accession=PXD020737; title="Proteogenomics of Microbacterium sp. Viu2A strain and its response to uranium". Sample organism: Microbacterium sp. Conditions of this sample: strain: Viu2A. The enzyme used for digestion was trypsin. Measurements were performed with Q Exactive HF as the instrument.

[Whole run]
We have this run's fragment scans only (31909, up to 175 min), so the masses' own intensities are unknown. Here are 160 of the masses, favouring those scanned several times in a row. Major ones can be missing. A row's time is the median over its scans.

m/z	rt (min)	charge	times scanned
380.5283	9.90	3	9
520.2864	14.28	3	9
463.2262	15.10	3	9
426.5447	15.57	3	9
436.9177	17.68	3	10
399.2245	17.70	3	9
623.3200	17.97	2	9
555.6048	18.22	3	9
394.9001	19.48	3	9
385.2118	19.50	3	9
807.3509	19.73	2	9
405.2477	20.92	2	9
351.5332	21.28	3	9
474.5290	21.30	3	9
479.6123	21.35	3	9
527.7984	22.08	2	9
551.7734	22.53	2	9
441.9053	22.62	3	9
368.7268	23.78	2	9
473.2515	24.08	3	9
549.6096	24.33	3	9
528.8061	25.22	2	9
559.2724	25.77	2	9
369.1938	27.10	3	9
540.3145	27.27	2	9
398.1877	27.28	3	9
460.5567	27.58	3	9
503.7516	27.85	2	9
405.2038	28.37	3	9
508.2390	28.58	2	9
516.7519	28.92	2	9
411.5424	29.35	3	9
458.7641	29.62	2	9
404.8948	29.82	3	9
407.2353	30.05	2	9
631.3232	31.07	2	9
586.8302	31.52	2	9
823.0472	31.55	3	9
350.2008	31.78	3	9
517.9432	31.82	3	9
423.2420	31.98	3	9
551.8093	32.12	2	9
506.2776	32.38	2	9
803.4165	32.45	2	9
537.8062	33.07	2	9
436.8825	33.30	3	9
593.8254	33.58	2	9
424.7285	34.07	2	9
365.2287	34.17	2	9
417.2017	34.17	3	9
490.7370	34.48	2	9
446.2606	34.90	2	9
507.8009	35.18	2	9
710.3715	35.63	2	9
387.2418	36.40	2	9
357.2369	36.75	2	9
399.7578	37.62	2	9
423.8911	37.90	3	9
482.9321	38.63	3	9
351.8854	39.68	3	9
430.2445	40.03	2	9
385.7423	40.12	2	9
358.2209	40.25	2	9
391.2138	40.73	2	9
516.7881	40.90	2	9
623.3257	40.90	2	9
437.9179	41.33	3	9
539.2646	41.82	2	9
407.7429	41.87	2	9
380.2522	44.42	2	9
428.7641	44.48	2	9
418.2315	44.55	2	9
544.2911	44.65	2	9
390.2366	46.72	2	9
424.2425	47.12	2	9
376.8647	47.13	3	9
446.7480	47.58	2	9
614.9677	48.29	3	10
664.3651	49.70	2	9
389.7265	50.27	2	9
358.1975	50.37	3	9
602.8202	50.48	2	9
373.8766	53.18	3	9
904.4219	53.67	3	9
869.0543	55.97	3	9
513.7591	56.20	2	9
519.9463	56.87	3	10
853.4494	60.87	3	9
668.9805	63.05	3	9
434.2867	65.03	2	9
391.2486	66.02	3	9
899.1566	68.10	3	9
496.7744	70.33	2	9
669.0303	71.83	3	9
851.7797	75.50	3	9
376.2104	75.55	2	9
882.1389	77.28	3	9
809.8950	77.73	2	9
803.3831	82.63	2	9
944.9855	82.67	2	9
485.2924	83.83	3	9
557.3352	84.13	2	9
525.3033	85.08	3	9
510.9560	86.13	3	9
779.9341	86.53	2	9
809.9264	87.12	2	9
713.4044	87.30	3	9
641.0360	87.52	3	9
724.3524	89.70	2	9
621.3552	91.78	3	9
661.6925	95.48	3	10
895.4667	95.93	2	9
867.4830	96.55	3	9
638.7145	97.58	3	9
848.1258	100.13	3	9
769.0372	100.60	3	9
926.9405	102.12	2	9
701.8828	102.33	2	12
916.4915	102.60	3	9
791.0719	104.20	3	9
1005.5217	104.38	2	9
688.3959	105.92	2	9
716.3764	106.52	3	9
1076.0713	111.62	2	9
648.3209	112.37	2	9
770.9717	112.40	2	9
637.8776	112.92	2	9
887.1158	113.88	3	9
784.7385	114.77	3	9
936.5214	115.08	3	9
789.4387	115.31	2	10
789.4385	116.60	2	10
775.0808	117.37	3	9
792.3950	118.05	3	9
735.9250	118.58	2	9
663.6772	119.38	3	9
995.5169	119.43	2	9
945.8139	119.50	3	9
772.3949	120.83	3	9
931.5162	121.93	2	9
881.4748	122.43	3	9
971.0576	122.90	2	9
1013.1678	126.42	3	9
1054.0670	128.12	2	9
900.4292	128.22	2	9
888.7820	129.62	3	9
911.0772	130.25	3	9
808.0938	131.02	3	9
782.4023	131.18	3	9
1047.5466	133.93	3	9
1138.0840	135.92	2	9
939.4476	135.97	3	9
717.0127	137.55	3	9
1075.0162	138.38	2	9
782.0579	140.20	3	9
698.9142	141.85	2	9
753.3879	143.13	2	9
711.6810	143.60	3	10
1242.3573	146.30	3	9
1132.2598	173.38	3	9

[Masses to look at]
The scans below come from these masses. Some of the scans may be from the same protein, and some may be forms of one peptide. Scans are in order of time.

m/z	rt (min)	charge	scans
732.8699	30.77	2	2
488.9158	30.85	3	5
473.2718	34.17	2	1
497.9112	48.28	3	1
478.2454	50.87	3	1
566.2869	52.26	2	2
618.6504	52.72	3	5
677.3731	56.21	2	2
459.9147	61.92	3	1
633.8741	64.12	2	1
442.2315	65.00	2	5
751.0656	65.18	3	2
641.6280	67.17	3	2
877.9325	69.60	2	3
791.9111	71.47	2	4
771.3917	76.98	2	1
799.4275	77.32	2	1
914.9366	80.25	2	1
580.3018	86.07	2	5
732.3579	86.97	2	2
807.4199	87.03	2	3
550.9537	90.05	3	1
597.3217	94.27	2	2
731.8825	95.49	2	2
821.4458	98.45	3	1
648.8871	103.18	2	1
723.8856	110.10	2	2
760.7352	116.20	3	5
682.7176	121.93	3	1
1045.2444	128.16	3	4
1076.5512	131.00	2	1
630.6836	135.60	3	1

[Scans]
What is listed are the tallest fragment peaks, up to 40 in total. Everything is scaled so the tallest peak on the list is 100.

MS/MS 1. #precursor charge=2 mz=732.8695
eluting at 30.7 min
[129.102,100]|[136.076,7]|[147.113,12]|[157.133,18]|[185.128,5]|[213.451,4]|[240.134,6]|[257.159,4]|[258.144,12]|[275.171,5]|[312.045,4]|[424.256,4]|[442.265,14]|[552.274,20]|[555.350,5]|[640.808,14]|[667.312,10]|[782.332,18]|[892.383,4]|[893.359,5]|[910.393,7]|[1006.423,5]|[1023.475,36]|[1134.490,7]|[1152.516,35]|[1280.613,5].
Best match: ALKELQDDGGYQK
Estimated confidence: 99%
Protein: Basic amino acid ABC transporter substrate-binding protein (F6W70_13265, A0AAD3X2S9, Microbacterium maritypicum)
Peak labels:
147.113 → y1
275.171 → y2
552.274 → y5
667.312 → y6
782.332 → y7
910.393 → y8
1023.475 → y9
1152.516 → y10
1280.613 → y11
640.808 → y11^2
185.128 → b2
442.265 → b4
555.350 → b5
129.102 → y1-H2O
257.159 → y2-H2O
258.144 → y2-NH3
892.383 → y8-H2O
893.359 → y8-NH3
424.256 → b4-H2O
157.133 → a2
136.076 → immonium Y

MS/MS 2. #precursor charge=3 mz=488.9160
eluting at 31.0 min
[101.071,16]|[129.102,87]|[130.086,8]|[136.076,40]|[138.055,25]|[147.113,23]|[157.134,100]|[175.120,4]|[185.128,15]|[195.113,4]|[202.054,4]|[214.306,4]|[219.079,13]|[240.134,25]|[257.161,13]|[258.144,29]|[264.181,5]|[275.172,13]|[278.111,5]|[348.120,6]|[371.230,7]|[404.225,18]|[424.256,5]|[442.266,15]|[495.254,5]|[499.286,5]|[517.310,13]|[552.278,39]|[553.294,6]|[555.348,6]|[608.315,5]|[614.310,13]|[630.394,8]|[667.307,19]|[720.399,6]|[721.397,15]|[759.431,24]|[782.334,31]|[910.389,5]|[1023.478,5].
The same neutral mass as scan 1, in a different charge state and at about the same time. Recurring here: scan 1's b5, y1, y2, y5, y6, y7, y8 and y9.
Best match: ALKELQDDGGYQK
Estimated confidence: 99%
Protein: Basic amino acid ABC transporter substrate-binding protein (F6W70_13265, A0AAD3X2S9, Microbacterium maritypicum)
Peak labels:
147.113 → y1
275.172 → y2
495.254 → y4
552.278 → y5
667.307 → y6
782.334 → y7
910.389 → y8
1023.478 → y9
185.128 → b2
442.266 → b4
555.348 → b5
129.102 → y1-H2O
130.086 → y1-NH3
257.161 → y2-H2O
258.144 → y2-NH3
424.256 → b4-H2O
157.134 → a2
371.230 → internal LKE
499.286 → internal KELQ
101.071 → immonium Q
136.076 → immonium Y
Another precursor seems to contribute: AM[Oxidation]ELIAASR [z=2] - y1 175.120, b2 219.079, b3 348.120, y4 404.225, y5 517.310, y6 630.394, y7 759.431

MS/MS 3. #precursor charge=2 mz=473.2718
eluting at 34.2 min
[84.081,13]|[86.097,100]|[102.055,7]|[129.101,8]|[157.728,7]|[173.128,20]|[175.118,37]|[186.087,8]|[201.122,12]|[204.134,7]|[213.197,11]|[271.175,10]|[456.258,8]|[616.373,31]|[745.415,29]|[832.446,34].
Best match: ISEGATLVR
Estimated confidence: 99%
Protein: Endonuclease NucS (nucS, A0AAJ5VBD1, Microbacterium maritypicum)
Peak labels:
175.118 → y1
616.373 → y6
745.415 → y7
832.446 → y8
201.122 → b2
271.175 → y5-H2O^2
173.128 → a2
86.097 → immonium L/I
102.055 → immonium E

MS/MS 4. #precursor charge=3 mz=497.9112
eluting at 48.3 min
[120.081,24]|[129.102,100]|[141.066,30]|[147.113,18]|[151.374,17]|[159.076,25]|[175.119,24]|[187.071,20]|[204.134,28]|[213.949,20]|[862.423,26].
Best match: ADSDIKSIDDLDGK
Estimated confidence: 90%
Protein: Basic amino acid ABC transporter substrate-binding protein (F6W70_13265, A0AAD3X2S9, Microbacterium maritypicum)
Peak labels:
147.113 → y1
204.134 → y2
862.423 → y8
187.071 → b2
129.102 → y1-H2O
159.076 → a2

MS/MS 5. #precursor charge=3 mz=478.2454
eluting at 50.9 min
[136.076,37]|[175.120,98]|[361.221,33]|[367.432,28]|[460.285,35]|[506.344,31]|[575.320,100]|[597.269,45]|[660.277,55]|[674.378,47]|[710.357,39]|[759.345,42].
Best match: RMGADEVVDVSVR
Estimated confidence: 99%
Protein: L-threonine 3-dehydrogenase (F6W70_09925, A0AAD3X5K5, Microbacterium maritypicum)
Peak labels:
175.120 → y1
361.221 → y3
460.285 → y4
575.320 → y5
674.378 → y6
660.277 → b6
759.345 → b7

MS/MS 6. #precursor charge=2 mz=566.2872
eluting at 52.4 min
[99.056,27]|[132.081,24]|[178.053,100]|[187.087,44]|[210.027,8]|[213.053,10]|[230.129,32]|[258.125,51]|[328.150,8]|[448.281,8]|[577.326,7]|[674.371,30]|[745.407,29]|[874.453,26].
Best match: AWEAPETLSK
Estimated confidence: 99%
Protein: Glycosyl transferase (MLI01_17110, A0A4Y4B5A6, Microbacterium maritypicum)
Peak labels:
448.281 → y4
577.326 → y5
674.371 → y6
745.407 → y7
874.453 → y8
258.125 → b2
230.129 → a2
328.150 → internal PET

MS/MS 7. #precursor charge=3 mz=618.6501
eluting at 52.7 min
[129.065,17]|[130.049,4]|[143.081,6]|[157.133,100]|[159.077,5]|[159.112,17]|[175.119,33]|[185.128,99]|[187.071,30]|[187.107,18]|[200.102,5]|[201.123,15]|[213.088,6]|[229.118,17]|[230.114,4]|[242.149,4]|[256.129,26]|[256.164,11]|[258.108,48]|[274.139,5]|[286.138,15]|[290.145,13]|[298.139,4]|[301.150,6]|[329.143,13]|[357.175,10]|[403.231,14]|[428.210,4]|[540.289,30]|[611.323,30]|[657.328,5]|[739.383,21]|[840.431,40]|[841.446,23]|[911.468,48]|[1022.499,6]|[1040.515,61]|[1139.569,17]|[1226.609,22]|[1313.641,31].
Best match: LAAGEVSSVEATQAHLDR
Estimated confidence: 99%
Protein: Glutamyl-tRNA(Gln) amidotransferase subunit A (gatA, A0AAD3X4W2, Microbacterium maritypicum)
Peak labels:
175.119 → y1
290.145 → y2
403.231 → y3
540.289 → y4
611.323 → y5
739.383 → y6
840.431 → y7
911.468 → y8
1040.515 → y9
1139.569 → y10
1226.609 → y11
1313.641 → y12
657.328 → y12^2
185.128 → b2
256.164 → b3
1022.499 → y9-H2O
157.133 → a2
129.065 → internal AG
143.081 → internal AA
159.077 → internal GE-CO
159.112 → internal VS-CO
187.071 → internal GE
187.107 → internal VS
200.102 → internal QA
201.123 → internal EV-CO
229.118 → internal EV
230.114 → internal TQ
256.129 → internal VSS-H2O
258.108 → internal AGE
274.139 → internal VSS
286.138 → internal GEV
301.150 → internal ATQ
329.143 → internal AAGE
357.175 → internal AGEV

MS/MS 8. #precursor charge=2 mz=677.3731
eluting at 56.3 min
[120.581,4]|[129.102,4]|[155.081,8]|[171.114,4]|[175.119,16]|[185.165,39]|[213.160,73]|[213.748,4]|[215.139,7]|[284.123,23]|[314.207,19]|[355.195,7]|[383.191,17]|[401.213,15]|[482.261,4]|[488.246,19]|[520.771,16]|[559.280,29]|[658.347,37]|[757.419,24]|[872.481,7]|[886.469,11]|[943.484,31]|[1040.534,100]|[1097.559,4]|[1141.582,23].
Best match: VLTPGEVVASPER
Estimated confidence: 99%
Protein: Aldehyde dehydrogenase family protein (NMQ05_07540, A0ACD4BA04, Microbacterium maritypicum)
Peak labels:
175.119 → y1
401.213 → y3
488.246 → y4
559.280 → y5
658.347 → y6
757.419 → y7
886.469 → y8
943.484 → y9
1040.534 → y10
520.771 → y10^2
1141.582 → y11
213.160 → b2
314.207 → b3
185.165 → a2
155.081 → internal PG
171.114 → internal VA
215.139 → internal LT
284.123 → internal PGE
355.195 → internal VASP
383.191 → internal PGEV
482.261 → internal PGEVV

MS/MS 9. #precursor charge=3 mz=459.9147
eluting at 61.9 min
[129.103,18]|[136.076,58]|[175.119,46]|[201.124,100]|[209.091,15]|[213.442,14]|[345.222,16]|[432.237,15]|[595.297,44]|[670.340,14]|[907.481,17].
Best match: DINKAQIYAWR
Estimated confidence: 99%
Protein: Ribonucleoside-diphosphate reductase (nrdE, A0AAJ5VEI5, Microbacterium maritypicum)
Peak labels:
175.119 → y1
432.237 → y3
595.297 → y4
907.481 → y7
201.124 → a2
136.076 → immonium Y

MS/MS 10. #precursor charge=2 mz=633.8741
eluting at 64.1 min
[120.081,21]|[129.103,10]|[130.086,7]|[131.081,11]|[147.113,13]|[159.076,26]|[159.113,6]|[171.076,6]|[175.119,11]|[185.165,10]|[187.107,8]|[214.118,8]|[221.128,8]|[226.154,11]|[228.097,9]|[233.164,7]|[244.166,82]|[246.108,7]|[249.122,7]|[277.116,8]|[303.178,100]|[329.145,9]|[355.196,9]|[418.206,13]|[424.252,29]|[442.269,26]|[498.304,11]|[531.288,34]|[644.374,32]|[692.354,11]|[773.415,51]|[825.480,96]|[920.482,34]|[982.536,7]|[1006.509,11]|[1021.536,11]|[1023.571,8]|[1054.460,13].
Best match: RLIDIVDPTPK
Estimated confidence: 90%
Protein: 30S ribosomal protein S10 (rpsJ, A0ACD4B4C1, Microbacterium maritypicum)
Peak labels:
147.113 → y1
244.166 → y2
442.269 → y4
498.304 → b4
825.480 → b7
1023.571 → b9
129.103 → y1-H2O
130.086 → y1-NH3
226.154 → y2-H2O
424.252 → y4-H2O
Another precursor seems to contribute: TGSTFEIIDQR [z=2] - b2 159.076, y1 175.119, b3 246.108, y2 303.178, y3 418.206, y4 531.288, y5 644.374, y6 773.415, y7 920.482, y8 1021.536

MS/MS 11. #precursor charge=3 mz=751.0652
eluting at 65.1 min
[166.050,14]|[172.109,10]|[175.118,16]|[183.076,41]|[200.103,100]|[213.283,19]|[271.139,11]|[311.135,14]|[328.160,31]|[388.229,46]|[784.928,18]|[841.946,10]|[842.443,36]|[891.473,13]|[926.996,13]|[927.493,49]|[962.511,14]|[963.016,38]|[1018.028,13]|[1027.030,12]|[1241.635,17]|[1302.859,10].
Best match: AQQAAVDAVRPGITAAEVDAAAR
Estimated confidence: 90%
Protein: Aminopeptidase P family protein (F6W70_16780, A0AAD3X220, Microbacterium maritypicum)
Peak labels:
175.118 → y1
388.229 → y4
1241.635 → y13
841.946 → y17^2
891.473 → y18^2
926.996 → y19^2
962.511 → y20^2
200.103 → b2
328.160 → b3
1018.028 → y21-NH3^2
183.076 → b2-NH3
311.135 → b3-NH3
172.109 → a2
271.139 → internal QAA

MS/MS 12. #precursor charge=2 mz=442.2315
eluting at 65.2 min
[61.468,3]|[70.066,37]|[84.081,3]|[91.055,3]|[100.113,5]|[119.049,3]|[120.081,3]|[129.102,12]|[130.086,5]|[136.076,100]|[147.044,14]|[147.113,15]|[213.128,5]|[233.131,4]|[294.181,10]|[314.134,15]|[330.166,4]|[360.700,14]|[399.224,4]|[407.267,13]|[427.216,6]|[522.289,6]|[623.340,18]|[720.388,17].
Best match: YPTDLFK
Estimated confidence: 99%
Protein: UPF0182 protein F6W70_05645 (F6W70_05645, A0AAD3ZZE3, Microbacterium maritypicum)
Peak labels:
147.113 → y1
294.181 → y2
407.267 → y3
522.289 → y4
623.340 → y5
720.388 → y6
360.700 → y6^2
129.102 → y1-H2O
130.086 → y1-NH3
233.131 → a2
314.134 → internal PTD
330.166 → internal TDL
427.216 → internal PTDL
70.066 → immonium P
84.081 → immonium K-NH3
120.081 → immonium F
136.076 → immonium Y

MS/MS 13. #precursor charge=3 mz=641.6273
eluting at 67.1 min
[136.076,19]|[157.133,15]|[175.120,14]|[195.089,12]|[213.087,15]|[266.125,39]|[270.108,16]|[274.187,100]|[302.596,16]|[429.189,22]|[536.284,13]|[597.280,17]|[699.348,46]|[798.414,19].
Best match: GHAYPAPDGSGDVYFDVR
Estimated confidence: 99%
Protein: Cysteine--tRNA ligase (cysS, A0AAJ5SI52, Microbacterium maritypicum)
Peak labels:
175.120 → y1
274.187 → y2
536.284 → y4
699.348 → y5
798.414 → y6
195.089 → b2
266.125 → b3
429.189 → b4
597.280 → b6
213.087 → internal PD
270.108 → internal PDG
136.076 → immonium Y

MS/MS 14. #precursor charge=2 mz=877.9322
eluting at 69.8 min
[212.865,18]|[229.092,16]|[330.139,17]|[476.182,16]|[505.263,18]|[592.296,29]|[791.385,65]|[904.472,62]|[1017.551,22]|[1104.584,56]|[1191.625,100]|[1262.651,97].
Best match: TGGNYASSLLAQSEASAK
Estimated confidence: 99%
Protein: branched-chain-amino-acid transaminase (ilvE, A0A4Y4B6E4, Microbacterium maritypicum)
Peak labels:
505.263 → y5
592.296 → y6
791.385 → y8
904.472 → y9
1017.551 → y10
1104.584 → y11
1191.625 → y12
1262.651 → y13
330.139 → b4
229.092 → internal GGN

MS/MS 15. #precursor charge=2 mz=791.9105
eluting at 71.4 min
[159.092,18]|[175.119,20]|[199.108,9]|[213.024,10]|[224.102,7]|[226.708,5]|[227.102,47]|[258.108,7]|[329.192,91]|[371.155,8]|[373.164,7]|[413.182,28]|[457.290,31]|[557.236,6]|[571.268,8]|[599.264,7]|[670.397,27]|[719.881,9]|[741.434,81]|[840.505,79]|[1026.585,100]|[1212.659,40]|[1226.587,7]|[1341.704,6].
Best match: GSPEWWVANVKPGR
Estimated confidence: 99%
Protein: 50S ribosomal protein L16 (rplP, A0ACD4B4L4, Microbacterium maritypicum)
Peak labels:
175.119 → y1
329.192 → y3
457.290 → y4
670.397 → y6
741.434 → y7
840.505 → y8
1026.585 → y9
1212.659 → y10
1341.704 → y11
719.881 → y12^2
371.155 → b4
557.236 → b5
224.102 → b3-H2O
199.108 → internal PE-CO
227.102 → internal PE
373.164 → internal WW
413.182 → internal PEW
599.264 → internal PEWW
159.092 → immonium W

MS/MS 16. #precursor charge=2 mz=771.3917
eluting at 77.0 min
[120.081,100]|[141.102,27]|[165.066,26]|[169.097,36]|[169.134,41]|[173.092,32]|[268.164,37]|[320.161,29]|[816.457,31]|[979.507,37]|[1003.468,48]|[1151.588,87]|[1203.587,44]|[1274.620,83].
Best match: APVATVDDLDDAIAR
Estimated confidence: 90%
Protein: Aldehyde dehydrogenase family protein (PWF71_05145, A0AAJ5VD67, Microbacterium maritypicum)
Peak labels:
1003.468 → y9
1203.587 → y11
1274.620 → y12
169.097 → b2
268.164 → b3
141.102 → a2
173.092 → internal AT

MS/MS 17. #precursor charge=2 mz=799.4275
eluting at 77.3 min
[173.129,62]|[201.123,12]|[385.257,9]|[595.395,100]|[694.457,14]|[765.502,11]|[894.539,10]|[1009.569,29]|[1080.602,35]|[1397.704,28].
Best match: TVSTEADEAVPLPLR
Estimated confidence: 99%
Protein: AI-2E family transporter (F6W70_05150, A0AAD4A0B3, Microbacterium maritypicum)
Peak labels:
385.257 → y3
595.395 → y5
694.457 → y6
765.502 → y7
894.539 → y8
1009.569 → y9
1080.602 → y10
1397.704 → y13
201.123 → b2
173.129 → a2

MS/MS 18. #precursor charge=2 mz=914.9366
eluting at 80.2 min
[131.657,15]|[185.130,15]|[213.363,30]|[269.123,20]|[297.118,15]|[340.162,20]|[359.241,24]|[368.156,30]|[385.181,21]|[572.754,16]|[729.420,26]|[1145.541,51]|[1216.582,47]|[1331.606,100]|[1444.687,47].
Best match: AGNAALDAGEDDAALDALR
Estimated confidence: 90%
Protein: Cysteine--tRNA ligase (cysS, A0AAJ5SI52, Microbacterium maritypicum)
Peak labels:
359.241 → y3
729.420 → y7
1145.541 → y11
1216.582 → y12
1331.606 → y13
1444.687 → y14
385.181 → b5
297.118 → b4-NH3
368.156 → b5-NH3

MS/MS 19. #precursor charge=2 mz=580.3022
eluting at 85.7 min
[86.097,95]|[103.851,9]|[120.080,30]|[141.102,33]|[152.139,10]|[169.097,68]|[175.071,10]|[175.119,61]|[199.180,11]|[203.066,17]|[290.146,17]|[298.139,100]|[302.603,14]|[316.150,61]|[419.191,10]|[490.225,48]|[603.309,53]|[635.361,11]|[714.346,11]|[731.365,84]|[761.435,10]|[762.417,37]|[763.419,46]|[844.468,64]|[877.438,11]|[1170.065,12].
Best match: DSLLQLAEDR
Estimated confidence: 99%
Protein: branched-chain-amino-acid transaminase (ilvE, A0A4Y4B6E4, Microbacterium maritypicum)
Peak labels:
175.119 → y1
290.146 → y2
419.191 → y3
490.225 → y4
603.309 → y5
731.365 → y6
203.066 → b2
316.150 → b3
714.346 → y6-NH3
298.139 → b3-H2O
175.071 → a2
86.097 → immonium L/I

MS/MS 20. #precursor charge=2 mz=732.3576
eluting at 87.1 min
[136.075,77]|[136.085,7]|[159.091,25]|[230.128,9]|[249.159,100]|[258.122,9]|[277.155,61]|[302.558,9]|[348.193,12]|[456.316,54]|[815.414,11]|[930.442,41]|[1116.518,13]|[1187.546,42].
Best match: LYAWDDEDPVLK
Estimated confidence: 90%
Protein: UPF0182 protein F6W70_05645 (F6W70_05645, A0AAD3ZZE3, Microbacterium maritypicum)
Peak labels:
456.316 → y4
815.414 → y7
930.442 → y8
1116.518 → y9
1187.546 → y10
277.155 → b2
348.193 → b3
249.159 → a2
230.128 → internal AW-CO
258.122 → internal AW
136.075 → immonium Y
159.091 → immonium W

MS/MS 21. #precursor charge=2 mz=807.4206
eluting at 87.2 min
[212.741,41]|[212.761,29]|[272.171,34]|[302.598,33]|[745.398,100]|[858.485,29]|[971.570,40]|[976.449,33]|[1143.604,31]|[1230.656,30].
Best match: TGAGPSGDLIWSTVPR
Estimated confidence: 90%
Protein: AI-2E family transporter (F6W70_05150, A0AAD4A0B3, Microbacterium maritypicum)
Peak labels:
272.171 → y2
745.398 → y6
858.485 → y7
971.570 → y8
1143.604 → y10
1230.656 → y11

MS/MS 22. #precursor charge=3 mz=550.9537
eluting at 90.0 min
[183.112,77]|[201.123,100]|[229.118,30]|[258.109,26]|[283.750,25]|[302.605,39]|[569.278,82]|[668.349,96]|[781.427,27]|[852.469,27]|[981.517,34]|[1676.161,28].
Best match: EVAADIAEAIVAEGHR
Estimated confidence: 90%
Protein: Aminopeptidase P family protein (F6W70_16780, A0AAD3X220, Microbacterium maritypicum)
Peak labels:
569.278 → y5
668.349 → y6
781.427 → y7
852.469 → y8
981.517 → y9
229.118 → b2
201.123 → a2
258.109 → internal AAD

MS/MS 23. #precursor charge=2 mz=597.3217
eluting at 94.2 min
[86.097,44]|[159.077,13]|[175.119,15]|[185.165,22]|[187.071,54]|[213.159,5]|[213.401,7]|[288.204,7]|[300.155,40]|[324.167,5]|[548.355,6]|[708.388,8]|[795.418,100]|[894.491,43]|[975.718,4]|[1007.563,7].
Best match: GELVSC[Carbamidomethyl]FLLR
Estimated confidence: 99%
Protein: Ribonucleoside-diphosphate reductase (nrdE, A0AAJ5VEI5, Microbacterium maritypicum)
Peak labels:
175.119 → y1
288.204 → y2
548.355 → y4
708.388 → y5
795.418 → y6
894.491 → y7
1007.563 → y8
187.071 → b2
300.155 → b3
159.077 → a2
185.165 → internal LV-CO
213.159 → internal LV
86.097 → immonium L/I

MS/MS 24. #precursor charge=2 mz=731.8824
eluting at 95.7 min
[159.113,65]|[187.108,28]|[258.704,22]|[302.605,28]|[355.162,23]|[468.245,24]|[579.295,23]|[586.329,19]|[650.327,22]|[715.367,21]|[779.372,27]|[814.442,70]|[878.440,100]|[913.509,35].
Best match: SVADLVVEAGLM[Oxidation]SR
Estimated confidence: 90%
Protein: Aspartate ammonia-lyase (aspA, A0A4Y4B858, Microbacterium maritypicum)
Peak labels:
579.295 → y5
650.327 → y6
779.372 → y7
878.440 → y8
187.108 → b2
586.329 → y6-CH4SO
814.442 → y8-CH4SO
913.509 → y9-CH4SO
355.162 → b4-H2O
468.245 → b5-H2O
159.113 → a2

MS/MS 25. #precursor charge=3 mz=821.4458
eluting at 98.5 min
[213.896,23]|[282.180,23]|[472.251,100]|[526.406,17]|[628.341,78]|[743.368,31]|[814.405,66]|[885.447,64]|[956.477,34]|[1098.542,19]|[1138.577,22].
Best match: VTVVGNPANTNALIAAAAADGVPAER
Estimated confidence: 90%
Protein: Malate dehydrogenase (NMQ05_02640, A0ACD4B7D2, Microbacterium maritypicum)
Peak labels:
472.251 → y4
628.341 → y6
743.368 → y7
814.405 → y8
885.447 → y9
956.477 → y10
1138.577 → b12
282.180 → b3-H2O

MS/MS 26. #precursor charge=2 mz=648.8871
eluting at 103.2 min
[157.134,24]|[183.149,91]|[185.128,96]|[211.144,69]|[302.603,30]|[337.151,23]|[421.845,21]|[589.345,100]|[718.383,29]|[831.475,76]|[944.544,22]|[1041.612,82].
Best match: ALAPLIEPGFLR
Estimated confidence: 99%
Protein: Aldehyde dehydrogenase family protein (PWF71_02955, A0AAJ5VCD5, Microbacterium maritypicum)
Peak labels:
589.345 → y5
718.383 → y6
831.475 → y7
944.544 → y8
1041.612 → y9
185.128 → b2
157.134 → a2
183.149 → internal PL-CO
211.144 → internal PL

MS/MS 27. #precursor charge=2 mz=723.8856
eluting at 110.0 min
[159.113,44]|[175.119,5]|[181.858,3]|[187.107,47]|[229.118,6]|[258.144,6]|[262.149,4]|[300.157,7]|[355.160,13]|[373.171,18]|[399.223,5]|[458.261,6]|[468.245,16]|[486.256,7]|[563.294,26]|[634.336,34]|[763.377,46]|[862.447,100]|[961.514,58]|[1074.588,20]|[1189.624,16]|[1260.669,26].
Against scan 24, the neutral mass is about 15.99 Da lighter. Recurring here: that scan's b2. Moved by the same mass: that scan's y5 to 563.294, y6 to 634.336, y7 to 763.377, y8 to 862.447.
Best match: SVADLVVEAGLMSR
Estimated confidence: 99%
Protein: Aspartate ammonia-lyase (aspA, A0A4Y4B858, Microbacterium maritypicum)
Peak labels:
175.119 → y1
262.149 → y2
563.294 → y5
634.336 → y6
763.377 → y7
862.447 → y8
961.514 → y9
1074.588 → y10
1189.624 → y11
1260.669 → y12
187.107 → b2
258.144 → b3
373.171 → b4
486.256 → b5
355.160 → b4-H2O
468.245 → b5-H2O
159.113 → a2
458.261 → a5
229.118 → internal DL
300.157 → internal ADL
399.223 → internal VADL

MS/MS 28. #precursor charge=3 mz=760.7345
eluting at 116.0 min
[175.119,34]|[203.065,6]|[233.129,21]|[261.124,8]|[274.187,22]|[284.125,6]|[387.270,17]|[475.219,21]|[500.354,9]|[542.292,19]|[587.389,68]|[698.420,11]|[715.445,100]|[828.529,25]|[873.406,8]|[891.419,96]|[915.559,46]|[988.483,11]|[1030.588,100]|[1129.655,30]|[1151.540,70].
Best match: KANLDFSDPYVDSLQSLLVR
Estimated confidence: 99%
Protein: Basic amino acid ABC transporter substrate-binding protein (F6W70_13265, A0AAD3X2S9, Microbacterium maritypicum)
Peak labels:
175.119 → y1
274.187 → y2
387.270 → y3
500.354 → y4
587.389 → y5
715.445 → y6
828.529 → y7
915.559 → y8
1030.588 → y9
1129.655 → y10
542.292 → b5
891.419 → b8
1151.540 → b10
698.420 → y6-NH3
873.406 → b8-H2O
203.065 → internal SD
233.129 → internal PY-CO
261.124 → internal PY
475.219 → internal DPYV

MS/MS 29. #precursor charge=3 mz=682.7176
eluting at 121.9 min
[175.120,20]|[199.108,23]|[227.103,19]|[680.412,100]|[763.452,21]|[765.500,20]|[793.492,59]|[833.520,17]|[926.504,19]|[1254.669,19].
Best match: RLALPELPTEYFIQSLR
Estimated confidence: 90%
Protein: branched-chain-amino-acid transaminase (ilvE, A0A4Y4B6E4, Microbacterium maritypicum)
Peak labels:
175.120 → y1
763.452 → y6
926.504 → y7
680.412 → b6
793.492 → b7
765.500 → a7
199.108 → internal PT
227.103 → internal PE

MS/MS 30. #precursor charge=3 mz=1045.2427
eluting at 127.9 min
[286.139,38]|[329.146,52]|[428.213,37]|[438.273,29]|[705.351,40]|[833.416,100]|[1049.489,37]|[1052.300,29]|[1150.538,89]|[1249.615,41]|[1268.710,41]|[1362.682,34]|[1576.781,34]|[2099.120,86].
Best match: AAGEVLGPLAGVPLAIKDVLVTTDQPTTSGSR
Estimated confidence: 90%
Protein: a variant or close relative of Glutamyl-tRNA(Gln) amidotransferase subunit A (gatA, A0AAD3X4W2, Microbacterium maritypicum)
Peak labels:
705.351 → y7
833.416 → y8
1049.489 → y10
1150.538 → y11
1249.615 → y12
1362.682 → y13
1576.781 → y15
2099.120 → y20
1268.710 → y25^2
329.146 → b4
428.213 → b5
286.139 → internal GEV
438.273 → internal PLAGV

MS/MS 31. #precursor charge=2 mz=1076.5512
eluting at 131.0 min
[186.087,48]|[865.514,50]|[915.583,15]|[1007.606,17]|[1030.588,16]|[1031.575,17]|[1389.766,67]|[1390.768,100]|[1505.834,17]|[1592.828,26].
Best match: ANLDFSDPYVDSLQSLLVR
Estimated confidence: 60%
Protein: Basic amino acid ABC transporter substrate-binding protein (F6W70_13265, A0AAD3X2S9, Microbacterium maritypicum), if the peptide is right
Peak labels:
1030.588 → y9
1389.766 → y12
186.087 → b2
1390.768 → y12+i

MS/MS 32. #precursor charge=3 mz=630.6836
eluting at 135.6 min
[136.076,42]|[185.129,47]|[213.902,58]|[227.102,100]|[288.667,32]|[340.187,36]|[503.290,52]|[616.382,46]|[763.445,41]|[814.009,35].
Best match: LALPELPTEYFIQSLR
Estimated confidence: 90%
Protein: branched-chain-amino-acid transaminase (ilvE, A0A4Y4B6E4, Microbacterium maritypicum)
Peak labels:
503.290 → y4
616.382 → y5
763.445 → y6
185.129 → b2
227.102 → internal PE
340.187 → internal LPE
136.076 → immonium Y

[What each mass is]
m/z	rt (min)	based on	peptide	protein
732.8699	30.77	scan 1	ALKELQDDGGYQK	Basic amino acid ABC transporter substrate-binding protein (A0AAD3X2S9)
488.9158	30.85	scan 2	ALKELQDDGGYQK	Basic amino acid ABC transporter substrate-binding protein (A0AAD3X2S9)
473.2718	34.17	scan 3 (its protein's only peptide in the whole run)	ISEGATLVR	nucS (rests on one peptide)
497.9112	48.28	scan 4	ADSDIKSIDDLDGK	Basic amino acid ABC transporter substrate-binding protein (A0AAD3X2S9)
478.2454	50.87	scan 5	RMGADEVVDVSVR	L-threonine 3-dehydrogenase (A0AAD3X5K5)
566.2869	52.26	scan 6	AWEAPETLSK	Glycosyl transferase (A0A4Y4B5A6)
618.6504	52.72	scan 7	LAAGEVSSVEATQAHLDR	gatA
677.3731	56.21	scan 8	VLTPGEVVASPER	Aldehyde dehydrogenase family protein (A0ACD4BA04)
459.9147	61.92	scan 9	DINKAQIYAWR	nrdE
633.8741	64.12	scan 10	RLIDIVDPTPK	rpsJ
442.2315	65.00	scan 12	YPTDLFK	UPF0182 protein F6W70_05645 (A0AAD3ZZE3)
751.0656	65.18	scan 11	AQQAAVDAVRPGITAAEVDAAAR	Aminopeptidase P family protein (A0AAD3X220)
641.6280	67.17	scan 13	GHAYPAPDGSGDVYFDVR	cysS
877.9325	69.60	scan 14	TGGNYASSLLAQSEASAK	ilvE
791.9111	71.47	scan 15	GSPEWWVANVKPGR	rplP
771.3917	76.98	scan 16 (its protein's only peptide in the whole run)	APVATVDDLDDAIAR	Aldehyde dehydrogenase family protein (A0AAJ5VD67) (rests on one peptide)
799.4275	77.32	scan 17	TVSTEADEAVPLPLR	AI-2E family transporter (A0AAD4A0B3)
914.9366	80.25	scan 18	AGNAALDAGEDDAALDALR	cysS
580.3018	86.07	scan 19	DSLLQLAEDR	ilvE
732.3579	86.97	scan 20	LYAWDDEDPVLK	UPF0182 protein F6W70_05645 (A0AAD3ZZE3)
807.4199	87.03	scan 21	TGAGPSGDLIWSTVPR	AI-2E family transporter (A0AAD4A0B3)
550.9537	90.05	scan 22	EVAADIAEAIVAEGHR	Aminopeptidase P family protein (A0AAD3X220)
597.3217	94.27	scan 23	GELVSC[Carbamidomethyl]FLLR	nrdE
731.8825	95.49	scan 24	SVADLVVEAGLM[Oxidation]SR	aspA
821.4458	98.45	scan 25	VTVVGNPANTNALIAAAAADGVPAER	Malate dehydrogenase (A0ACD4B7D2)
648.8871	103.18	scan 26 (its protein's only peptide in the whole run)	ALAPLIEPGFLR	Aldehyde dehydrogenase family protein (A0AAJ5VCD5) (rests on one peptide)
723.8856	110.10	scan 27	SVADLVVEAGLMSR	aspA
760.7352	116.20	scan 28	KANLDFSDPYVDSLQSLLVR	Basic amino acid ABC transporter substrate-binding protein (A0AAD3X2S9)
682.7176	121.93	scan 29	RLALPELPTEYFIQSLR	ilvE
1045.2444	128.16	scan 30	AAGEVLGPLAGVPLAIKDVLVTTDQPTTSGSR	a variant or close relative of gatA
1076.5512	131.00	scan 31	ANLDFSDPYVDSLQSLLVR (uncertain)	Basic amino acid ABC transporter substrate-binding protein (A0AAD3X2S9), if the peptide is right
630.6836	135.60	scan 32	LALPELPTEYFIQSLR	ilvE

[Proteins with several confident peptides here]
- Scans 1, 2, 4 and 28: 3 peptides of Basic amino acid ABC transporter substrate-binding protein (F6W70_13265, A0AAD3X2S9, Microbacterium maritypicum). These scans cover residues 126-159 and 251-263 of its 272 residues. Scan 31 may belong here too.
- Scans 7 and 30: 2 peptides of Glutamyl-tRNA(Gln) amidotransferase subunit A (gatA, A0AAD3X4W2, Microbacterium maritypicum) or of its close relatives.
- Scans 9 and 23: 2 peptides of Ribonucleoside-diphosphate reductase (nrdE, A0AAJ5VEI5, Microbacterium maritypicum). These scans cover residues 175-184 and 675-685 of its 714 residues.
- Scans 11 and 22: 2 peptides of Aminopeptidase P family protein (F6W70_16780, A0AAD3X220, Microbacterium maritypicum). These scans cover residues 180-195 and 265-287 of its 374 residues.
- Scans 12 and 20: 2 peptides of UPF0182 protein F6W70_05645 (F6W70_05645, A0AAD3ZZE3, Microbacterium maritypicum). These scans cover residues 642-653 and 679-685 of its 970 residues.
- Scans 13 and 18: 2 peptides of Cysteine--tRNA ligase (cysS, A0AAJ5SI52, Microbacterium maritypicum). These scans cover residues 132-149 and 372-390 of its 466 residues.
- Scans 14, 19, 29 and 32: 4 peptides of branched-chain-amino-acid transaminase (ilvE, A0A4Y4B6E4, Microbacterium maritypicum). These scans cover residues 115-131, 211-228 and 274-283 of its 366 residues.
- Scans 17 and 21: 2 peptides of AI-2E family transporter (F6W70_05150, A0AAD4A0B3, Microbacterium maritypicum). These scans cover residues 15-29 and 368-383 of its 390 residues.